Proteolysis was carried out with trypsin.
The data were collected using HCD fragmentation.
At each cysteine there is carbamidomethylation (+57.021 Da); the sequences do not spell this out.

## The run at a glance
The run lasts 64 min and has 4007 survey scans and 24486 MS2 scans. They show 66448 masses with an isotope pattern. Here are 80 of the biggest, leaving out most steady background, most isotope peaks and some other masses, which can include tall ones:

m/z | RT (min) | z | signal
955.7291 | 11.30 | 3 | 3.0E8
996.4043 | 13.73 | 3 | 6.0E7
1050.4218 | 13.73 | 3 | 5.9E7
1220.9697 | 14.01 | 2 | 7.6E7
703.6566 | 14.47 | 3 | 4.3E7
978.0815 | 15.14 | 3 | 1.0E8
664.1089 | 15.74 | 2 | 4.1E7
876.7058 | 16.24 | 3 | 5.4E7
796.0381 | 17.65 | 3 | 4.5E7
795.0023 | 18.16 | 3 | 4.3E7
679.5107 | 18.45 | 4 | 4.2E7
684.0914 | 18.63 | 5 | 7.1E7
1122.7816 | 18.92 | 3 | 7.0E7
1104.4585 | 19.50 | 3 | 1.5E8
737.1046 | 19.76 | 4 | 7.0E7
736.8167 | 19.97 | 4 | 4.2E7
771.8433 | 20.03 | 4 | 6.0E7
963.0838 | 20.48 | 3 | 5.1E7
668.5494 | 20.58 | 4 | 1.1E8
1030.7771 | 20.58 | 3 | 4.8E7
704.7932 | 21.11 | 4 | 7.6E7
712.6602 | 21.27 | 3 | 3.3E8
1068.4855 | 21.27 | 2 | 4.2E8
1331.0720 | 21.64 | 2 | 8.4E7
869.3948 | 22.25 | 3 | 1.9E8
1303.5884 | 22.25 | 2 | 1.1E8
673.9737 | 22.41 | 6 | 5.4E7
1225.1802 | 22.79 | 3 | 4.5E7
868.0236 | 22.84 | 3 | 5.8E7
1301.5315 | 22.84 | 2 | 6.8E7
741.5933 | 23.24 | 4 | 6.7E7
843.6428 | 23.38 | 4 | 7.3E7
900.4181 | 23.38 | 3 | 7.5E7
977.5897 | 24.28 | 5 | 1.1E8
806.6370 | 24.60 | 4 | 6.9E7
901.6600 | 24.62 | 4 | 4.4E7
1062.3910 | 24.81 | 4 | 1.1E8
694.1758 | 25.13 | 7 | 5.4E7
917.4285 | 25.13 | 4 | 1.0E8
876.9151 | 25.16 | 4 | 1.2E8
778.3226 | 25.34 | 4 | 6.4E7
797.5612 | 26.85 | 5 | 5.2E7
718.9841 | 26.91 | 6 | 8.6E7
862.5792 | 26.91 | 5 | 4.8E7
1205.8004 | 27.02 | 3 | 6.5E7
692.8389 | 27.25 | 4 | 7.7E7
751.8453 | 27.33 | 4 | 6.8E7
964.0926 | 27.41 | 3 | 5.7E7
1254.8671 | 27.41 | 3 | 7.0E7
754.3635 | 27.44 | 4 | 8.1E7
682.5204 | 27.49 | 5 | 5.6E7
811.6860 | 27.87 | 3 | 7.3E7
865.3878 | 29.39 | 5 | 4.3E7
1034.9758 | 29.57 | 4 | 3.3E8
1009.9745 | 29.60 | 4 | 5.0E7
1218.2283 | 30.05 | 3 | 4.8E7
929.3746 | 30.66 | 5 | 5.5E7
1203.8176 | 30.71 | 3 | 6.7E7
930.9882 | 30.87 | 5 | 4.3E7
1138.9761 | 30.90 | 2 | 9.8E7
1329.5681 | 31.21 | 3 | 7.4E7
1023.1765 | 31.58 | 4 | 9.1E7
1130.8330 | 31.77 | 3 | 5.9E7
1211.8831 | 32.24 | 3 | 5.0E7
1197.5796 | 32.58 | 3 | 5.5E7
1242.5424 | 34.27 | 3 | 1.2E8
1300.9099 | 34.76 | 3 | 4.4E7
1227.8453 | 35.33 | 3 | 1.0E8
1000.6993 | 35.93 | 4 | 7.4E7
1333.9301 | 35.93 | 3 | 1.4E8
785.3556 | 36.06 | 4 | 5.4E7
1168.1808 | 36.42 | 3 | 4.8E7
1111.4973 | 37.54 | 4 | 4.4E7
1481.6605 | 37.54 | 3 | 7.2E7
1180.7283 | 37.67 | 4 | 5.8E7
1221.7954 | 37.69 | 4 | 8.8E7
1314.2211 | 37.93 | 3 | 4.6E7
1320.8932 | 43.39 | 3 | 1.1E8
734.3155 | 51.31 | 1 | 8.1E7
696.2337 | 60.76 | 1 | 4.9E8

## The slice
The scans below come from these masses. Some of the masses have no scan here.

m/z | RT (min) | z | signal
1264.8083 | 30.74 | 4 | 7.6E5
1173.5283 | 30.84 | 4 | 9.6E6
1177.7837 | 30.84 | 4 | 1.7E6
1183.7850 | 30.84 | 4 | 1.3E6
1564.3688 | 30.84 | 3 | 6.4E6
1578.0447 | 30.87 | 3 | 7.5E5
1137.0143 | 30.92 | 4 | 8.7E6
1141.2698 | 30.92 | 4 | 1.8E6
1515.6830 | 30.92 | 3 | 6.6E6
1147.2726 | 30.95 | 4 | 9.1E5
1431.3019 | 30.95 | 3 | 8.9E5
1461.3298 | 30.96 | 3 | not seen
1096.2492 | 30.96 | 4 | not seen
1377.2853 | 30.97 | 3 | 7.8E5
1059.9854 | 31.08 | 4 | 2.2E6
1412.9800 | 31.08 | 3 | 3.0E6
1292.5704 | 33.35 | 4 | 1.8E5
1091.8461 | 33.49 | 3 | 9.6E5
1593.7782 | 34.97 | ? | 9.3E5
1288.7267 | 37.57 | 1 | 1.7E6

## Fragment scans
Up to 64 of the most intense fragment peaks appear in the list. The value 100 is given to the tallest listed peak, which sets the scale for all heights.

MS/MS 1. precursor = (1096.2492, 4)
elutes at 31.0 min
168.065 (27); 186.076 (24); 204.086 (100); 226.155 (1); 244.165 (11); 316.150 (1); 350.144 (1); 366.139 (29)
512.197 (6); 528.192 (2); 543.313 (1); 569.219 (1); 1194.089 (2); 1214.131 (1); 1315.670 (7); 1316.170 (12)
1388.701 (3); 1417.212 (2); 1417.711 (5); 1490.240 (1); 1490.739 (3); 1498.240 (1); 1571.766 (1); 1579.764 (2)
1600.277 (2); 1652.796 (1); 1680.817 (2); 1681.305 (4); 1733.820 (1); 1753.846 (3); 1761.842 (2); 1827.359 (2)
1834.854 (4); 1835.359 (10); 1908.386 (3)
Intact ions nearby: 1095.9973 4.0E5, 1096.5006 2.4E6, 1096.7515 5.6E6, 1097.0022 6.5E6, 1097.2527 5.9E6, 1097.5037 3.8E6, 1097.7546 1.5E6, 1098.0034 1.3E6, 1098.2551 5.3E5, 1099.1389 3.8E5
Proposed sequence: no confident match

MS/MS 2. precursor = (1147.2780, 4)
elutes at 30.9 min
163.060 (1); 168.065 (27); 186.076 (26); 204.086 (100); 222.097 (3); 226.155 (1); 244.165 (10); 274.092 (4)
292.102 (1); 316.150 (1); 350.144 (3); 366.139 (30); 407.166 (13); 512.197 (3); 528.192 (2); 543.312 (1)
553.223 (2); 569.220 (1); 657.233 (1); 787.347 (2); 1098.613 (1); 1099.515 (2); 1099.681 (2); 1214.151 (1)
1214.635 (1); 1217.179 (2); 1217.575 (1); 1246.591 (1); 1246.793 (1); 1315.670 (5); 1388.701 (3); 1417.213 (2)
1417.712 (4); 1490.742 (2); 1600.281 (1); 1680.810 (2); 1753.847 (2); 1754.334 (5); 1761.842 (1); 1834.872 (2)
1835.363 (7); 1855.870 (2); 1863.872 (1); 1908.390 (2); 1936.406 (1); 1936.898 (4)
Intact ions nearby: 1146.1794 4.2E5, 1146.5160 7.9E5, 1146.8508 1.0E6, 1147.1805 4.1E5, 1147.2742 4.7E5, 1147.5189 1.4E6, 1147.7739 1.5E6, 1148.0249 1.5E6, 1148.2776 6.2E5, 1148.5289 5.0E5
Proposed sequence: unknown

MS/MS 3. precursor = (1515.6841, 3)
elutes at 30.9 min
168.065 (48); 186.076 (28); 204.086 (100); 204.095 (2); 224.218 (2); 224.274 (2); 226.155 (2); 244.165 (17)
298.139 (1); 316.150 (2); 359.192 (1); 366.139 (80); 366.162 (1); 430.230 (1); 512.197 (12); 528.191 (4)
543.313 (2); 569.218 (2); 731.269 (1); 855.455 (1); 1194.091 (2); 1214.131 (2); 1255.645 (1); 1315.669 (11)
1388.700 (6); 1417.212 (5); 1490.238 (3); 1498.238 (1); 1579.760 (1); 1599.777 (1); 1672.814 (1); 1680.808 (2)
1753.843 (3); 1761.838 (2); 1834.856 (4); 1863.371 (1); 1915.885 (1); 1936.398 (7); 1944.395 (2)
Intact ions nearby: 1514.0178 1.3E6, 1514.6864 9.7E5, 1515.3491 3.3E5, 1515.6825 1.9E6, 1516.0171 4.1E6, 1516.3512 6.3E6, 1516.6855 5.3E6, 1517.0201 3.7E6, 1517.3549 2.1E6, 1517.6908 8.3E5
Proposed sequence: LDSLVAQQLQSKNECGILADPK, glycosylated (about 2118 Da of glycan, composition uncertain) [probable]
Marked peaks:
mz,ion
204.086,HexNAc oxonium
366.139,HexHexNAc oxonium
168.065,HexNAc-2H2O oxonium
186.076,HexNAc-H2O oxonium
244.165,y2
512.197,HexHexNAcFuc oxonium
1315.669,Y1^2
1388.700,Y1+Fuc^2
1417.212,Y2^2
528.191,Hex2HexNAc oxonium
1490.238,Y2+Fuc^2
1753.843,b16-H2O
226.155,y2-H2O
316.150,b3
543.313,y5
1214.131,Y0^2
298.139,b3-H2O
359.192,y3
1498.238,Y3^2
855.455,b8
430.230,y4

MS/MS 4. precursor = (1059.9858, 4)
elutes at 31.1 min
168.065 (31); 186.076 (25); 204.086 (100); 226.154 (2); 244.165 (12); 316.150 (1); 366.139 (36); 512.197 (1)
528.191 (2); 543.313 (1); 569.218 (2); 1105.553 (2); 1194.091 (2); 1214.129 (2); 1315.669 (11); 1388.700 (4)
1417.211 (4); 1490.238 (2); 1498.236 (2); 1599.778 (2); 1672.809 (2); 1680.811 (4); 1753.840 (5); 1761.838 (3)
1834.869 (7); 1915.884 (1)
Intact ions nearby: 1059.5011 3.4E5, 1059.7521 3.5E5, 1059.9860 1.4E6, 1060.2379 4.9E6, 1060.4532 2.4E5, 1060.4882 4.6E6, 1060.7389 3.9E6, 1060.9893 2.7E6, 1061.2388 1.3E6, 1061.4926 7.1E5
Proposed sequence: none found

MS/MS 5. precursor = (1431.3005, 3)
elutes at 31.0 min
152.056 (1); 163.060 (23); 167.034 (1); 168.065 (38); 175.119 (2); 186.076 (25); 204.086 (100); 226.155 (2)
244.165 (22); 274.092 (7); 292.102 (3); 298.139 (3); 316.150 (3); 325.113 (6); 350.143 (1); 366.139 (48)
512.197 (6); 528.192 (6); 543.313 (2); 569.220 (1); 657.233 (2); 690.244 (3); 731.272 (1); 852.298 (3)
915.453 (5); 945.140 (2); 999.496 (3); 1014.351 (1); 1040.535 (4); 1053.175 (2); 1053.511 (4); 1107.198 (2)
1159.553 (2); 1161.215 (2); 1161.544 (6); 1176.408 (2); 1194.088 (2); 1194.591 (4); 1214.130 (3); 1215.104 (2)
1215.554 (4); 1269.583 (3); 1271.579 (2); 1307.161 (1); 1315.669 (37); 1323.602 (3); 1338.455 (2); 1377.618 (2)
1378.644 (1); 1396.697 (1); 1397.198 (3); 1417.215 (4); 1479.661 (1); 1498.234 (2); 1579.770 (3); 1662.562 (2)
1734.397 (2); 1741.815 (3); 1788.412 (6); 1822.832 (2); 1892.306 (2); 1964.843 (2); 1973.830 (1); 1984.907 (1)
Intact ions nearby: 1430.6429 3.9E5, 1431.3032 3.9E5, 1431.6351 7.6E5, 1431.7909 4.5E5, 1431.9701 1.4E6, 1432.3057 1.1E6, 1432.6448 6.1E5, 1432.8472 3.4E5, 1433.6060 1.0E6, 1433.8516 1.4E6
Proposed sequence: no peptide assigned

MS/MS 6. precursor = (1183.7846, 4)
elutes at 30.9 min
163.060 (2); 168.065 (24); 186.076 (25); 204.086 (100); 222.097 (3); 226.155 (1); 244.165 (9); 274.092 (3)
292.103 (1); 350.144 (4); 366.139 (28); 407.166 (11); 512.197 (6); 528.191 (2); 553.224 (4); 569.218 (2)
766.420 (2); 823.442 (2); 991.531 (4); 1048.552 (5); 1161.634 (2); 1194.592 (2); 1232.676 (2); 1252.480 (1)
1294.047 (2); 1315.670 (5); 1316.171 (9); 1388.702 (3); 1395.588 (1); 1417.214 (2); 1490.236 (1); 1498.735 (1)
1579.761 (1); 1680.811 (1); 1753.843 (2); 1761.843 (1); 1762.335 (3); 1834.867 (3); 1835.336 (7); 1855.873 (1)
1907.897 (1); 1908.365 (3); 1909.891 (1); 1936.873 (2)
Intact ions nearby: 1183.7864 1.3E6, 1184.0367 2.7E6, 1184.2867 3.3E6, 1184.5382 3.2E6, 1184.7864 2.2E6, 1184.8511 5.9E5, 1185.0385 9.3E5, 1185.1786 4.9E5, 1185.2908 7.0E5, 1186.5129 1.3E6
Proposed sequence: no confident match

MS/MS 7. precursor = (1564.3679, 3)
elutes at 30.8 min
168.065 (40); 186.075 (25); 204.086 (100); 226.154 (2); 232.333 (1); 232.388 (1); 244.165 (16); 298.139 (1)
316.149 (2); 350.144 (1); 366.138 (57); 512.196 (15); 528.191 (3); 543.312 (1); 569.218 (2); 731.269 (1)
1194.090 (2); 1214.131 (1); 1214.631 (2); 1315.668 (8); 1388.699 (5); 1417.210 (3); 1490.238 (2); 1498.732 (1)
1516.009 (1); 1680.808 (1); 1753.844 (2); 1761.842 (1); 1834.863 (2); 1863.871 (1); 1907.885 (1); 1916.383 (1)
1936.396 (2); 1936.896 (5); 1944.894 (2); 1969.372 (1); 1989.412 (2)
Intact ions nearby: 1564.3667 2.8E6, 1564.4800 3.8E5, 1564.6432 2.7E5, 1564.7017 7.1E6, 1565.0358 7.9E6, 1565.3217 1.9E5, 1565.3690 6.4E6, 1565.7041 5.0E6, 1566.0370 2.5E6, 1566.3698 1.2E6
Proposed sequence: unknown

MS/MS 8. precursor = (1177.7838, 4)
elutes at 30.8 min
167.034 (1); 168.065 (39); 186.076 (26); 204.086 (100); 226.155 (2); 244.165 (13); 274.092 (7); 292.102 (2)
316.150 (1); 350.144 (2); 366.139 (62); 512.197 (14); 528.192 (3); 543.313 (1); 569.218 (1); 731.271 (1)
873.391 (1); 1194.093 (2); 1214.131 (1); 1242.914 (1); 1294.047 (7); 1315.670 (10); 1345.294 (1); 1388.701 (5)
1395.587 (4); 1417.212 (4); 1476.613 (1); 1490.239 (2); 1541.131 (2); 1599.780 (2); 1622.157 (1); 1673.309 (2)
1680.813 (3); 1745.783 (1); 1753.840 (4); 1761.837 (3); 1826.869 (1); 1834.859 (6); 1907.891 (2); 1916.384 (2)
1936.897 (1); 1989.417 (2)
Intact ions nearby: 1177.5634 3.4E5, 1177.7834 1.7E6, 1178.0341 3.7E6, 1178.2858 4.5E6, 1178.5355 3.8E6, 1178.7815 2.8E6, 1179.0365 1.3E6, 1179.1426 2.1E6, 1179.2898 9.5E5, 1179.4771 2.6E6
Proposed sequence: unidentified

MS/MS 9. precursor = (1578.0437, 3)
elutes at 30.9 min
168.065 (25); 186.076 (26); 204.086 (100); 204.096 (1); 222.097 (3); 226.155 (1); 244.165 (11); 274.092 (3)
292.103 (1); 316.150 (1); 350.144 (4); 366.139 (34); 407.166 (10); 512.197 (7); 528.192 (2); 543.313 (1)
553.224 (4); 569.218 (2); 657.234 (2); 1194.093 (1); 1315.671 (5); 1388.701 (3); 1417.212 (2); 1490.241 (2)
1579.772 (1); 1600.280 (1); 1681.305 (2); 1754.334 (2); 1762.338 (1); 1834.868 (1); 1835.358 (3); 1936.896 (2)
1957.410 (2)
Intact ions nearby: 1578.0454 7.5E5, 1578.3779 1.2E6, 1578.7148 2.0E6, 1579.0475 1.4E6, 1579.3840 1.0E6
Proposed sequence: no peptide assigned

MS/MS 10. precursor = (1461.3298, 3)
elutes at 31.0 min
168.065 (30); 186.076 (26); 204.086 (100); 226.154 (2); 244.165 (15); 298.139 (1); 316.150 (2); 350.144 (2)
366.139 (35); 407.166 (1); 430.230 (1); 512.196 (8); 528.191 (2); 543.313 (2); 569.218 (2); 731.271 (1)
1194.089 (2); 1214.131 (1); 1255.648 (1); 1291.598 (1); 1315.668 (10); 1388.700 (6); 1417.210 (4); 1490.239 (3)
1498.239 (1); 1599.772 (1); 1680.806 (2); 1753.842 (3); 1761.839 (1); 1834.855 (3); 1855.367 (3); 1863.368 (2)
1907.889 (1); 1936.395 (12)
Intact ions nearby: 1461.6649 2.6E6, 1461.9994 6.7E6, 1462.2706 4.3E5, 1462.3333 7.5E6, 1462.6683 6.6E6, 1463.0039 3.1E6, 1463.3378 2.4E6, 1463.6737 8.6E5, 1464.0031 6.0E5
Proposed sequence: no reliable match

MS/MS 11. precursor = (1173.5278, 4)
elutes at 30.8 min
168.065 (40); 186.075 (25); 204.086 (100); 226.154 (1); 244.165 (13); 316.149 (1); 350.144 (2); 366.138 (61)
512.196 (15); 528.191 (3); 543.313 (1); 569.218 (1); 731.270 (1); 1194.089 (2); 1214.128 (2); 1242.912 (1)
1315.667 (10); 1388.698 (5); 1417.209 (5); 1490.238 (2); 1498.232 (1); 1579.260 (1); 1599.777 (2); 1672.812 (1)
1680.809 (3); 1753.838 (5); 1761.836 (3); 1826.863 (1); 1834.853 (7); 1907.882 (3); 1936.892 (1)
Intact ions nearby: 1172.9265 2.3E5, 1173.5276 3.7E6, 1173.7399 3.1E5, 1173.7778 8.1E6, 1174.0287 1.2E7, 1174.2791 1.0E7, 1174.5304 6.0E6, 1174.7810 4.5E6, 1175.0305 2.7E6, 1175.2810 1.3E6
Proposed sequence: not identified

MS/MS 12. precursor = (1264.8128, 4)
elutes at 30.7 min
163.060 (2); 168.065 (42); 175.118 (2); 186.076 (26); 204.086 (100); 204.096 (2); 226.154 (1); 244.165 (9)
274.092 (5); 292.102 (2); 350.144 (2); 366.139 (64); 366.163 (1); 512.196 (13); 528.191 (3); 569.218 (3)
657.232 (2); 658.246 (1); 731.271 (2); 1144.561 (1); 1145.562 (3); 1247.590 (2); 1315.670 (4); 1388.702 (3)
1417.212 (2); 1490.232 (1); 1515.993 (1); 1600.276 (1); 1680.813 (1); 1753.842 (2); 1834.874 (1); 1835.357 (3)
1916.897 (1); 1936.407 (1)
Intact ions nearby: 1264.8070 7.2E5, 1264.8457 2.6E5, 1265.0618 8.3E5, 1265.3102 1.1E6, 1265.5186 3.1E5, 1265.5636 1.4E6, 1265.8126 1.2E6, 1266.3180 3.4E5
Proposed sequence: unidentified

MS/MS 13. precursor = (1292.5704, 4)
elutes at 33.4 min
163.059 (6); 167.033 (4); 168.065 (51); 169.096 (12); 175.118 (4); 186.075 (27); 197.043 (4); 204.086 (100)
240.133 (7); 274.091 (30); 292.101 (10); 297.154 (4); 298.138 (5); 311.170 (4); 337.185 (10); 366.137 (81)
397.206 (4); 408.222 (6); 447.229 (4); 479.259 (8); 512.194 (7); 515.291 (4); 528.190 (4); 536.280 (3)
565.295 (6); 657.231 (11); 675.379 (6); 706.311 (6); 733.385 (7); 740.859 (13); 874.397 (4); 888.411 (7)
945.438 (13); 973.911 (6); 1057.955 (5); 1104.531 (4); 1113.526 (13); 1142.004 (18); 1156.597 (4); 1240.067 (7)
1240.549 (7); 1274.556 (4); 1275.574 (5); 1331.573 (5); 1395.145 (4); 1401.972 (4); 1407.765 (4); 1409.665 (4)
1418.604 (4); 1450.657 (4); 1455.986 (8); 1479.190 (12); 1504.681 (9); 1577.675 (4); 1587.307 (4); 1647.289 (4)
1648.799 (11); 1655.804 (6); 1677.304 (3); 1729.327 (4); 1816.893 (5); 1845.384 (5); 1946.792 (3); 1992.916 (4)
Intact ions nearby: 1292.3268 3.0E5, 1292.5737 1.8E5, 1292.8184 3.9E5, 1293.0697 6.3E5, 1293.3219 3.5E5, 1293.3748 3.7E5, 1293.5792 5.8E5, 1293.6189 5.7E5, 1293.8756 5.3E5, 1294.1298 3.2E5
Proposed sequence: not identified

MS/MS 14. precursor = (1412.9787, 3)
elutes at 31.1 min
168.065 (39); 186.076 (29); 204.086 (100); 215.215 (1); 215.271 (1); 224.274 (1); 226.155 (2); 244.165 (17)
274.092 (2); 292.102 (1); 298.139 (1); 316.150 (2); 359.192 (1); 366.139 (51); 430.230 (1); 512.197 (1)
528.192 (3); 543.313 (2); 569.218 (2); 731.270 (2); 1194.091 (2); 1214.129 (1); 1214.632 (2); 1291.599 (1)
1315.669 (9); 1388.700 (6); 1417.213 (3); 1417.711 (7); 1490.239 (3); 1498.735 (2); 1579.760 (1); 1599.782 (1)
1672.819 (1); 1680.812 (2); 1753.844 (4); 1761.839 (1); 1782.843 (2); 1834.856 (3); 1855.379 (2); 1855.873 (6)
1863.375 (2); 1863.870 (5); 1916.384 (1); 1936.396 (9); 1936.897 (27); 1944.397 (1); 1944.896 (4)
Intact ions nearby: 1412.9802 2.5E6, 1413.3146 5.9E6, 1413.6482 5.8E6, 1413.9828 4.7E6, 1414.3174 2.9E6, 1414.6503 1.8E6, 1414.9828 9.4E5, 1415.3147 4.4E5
Proposed sequence: LDSLVAQQLQSKNECGILADPK carrying about 1810 Da of N-glycan of unsettled composition [probable]
Marked peaks:
mz,ion
204.086,HexNAc oxonium
366.139,HexHexNAc oxonium
168.065,HexNAc-2H2O oxonium
186.076,HexNAc-H2O oxonium
244.165,y2
1315.669,Y1^2
1417.711,Y2^2 iso1
1388.700,Y1+Fuc^2
1753.844,b16-H2O
1417.213,Y2^2
528.192,Hex2HexNAc oxonium
1490.239,Y2+Fuc^2
226.155,y2-H2O
1214.632,Y0^2 iso1
316.150,b3
543.313,y5
298.139,b3-H2O
512.197,HexHexNAcFuc oxonium
1214.129,Y0^2
430.230,y4
359.192,y3

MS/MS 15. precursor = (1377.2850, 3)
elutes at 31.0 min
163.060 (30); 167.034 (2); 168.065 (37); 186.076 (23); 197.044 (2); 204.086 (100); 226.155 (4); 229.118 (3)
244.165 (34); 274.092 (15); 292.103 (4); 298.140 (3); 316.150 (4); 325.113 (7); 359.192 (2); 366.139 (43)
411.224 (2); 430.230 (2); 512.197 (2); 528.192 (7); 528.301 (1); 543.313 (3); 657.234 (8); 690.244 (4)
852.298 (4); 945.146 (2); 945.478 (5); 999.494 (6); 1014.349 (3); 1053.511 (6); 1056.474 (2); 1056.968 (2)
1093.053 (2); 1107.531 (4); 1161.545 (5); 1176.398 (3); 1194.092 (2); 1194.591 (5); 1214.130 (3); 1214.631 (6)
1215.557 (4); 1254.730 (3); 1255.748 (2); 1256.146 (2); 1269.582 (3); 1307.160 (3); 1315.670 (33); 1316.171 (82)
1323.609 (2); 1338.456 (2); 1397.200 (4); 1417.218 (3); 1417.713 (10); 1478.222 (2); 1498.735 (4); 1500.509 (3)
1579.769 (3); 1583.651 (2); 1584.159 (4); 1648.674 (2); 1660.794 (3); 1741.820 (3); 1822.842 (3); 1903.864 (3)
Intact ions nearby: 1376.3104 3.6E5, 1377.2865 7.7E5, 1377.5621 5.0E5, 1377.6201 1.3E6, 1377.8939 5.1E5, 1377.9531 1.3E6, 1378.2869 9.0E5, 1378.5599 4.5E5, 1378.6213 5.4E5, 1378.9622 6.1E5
Proposed sequence: LDSLVAQQLQSKNECGILADPK carrying about 1703 Da of N-glycan of unsettled composition [probable]
Marked peaks:
mz,ion
204.086,HexNAc oxonium
1316.171,Y1^2 iso1
366.139,HexHexNAc oxonium
168.065,HexNAc-2H2O oxonium
244.165,y2
1315.670,Y1^2
186.076,HexNAc-H2O oxonium
528.192,Hex2HexNAc oxonium
1214.631,Y0^2 iso1
226.155,y2-H2O
316.150,b3
1214.130,Y0^2
543.313,y5
1417.218,Y2^2
298.140,b3-H2O
229.118,b2
430.230,y4
359.192,y3
411.224,b4-H2O
945.146,Y2^3
528.301,b5

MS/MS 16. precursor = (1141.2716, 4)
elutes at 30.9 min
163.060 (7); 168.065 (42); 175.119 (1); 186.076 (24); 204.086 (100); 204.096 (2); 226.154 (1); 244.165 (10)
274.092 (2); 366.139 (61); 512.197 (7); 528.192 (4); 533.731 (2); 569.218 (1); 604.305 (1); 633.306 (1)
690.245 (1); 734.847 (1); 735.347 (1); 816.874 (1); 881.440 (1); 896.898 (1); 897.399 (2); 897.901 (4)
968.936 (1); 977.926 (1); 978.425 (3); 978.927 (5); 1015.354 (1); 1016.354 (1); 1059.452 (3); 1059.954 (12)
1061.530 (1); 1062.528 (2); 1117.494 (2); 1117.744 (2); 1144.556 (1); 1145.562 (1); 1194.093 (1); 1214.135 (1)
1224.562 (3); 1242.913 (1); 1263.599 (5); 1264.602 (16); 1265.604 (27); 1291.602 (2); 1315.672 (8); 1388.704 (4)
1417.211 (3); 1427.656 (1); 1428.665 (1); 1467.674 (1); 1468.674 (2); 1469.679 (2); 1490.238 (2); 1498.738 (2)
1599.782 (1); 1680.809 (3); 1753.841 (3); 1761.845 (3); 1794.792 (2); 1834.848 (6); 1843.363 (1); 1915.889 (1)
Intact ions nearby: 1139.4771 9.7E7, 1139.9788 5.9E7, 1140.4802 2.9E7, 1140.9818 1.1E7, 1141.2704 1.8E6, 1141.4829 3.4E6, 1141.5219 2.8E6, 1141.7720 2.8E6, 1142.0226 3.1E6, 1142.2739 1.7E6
Proposed sequence: unidentified

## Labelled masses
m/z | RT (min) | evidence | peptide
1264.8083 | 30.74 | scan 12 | unassigned
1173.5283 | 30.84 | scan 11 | unassigned
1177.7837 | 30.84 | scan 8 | unassigned
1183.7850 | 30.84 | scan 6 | unassigned
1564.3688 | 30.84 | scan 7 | unassigned
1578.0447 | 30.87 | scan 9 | unassigned
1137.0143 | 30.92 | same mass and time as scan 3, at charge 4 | LDSLVAQQLQSKNECGILADPK, glycosylated (about 2118 Da of glycan, composition uncertain)
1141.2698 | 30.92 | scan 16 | unassigned
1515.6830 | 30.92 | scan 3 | LDSLVAQQLQSKNECGILADPK plus an N-glycan near 2118 Da; its composition is open
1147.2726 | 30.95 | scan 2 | unassigned
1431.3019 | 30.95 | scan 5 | unassigned
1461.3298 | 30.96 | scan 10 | unassigned
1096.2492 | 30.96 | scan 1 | unassigned
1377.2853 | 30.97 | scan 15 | LDSLVAQQLQSKNECGILADPK, glycosylated (about 1703 Da of glycan, composition uncertain)
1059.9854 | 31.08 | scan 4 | unassigned
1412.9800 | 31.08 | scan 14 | LDSLVAQQLQSKNECGILADPK carrying about 1810 Da of N-glycan of unsettled composition
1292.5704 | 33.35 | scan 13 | unassigned
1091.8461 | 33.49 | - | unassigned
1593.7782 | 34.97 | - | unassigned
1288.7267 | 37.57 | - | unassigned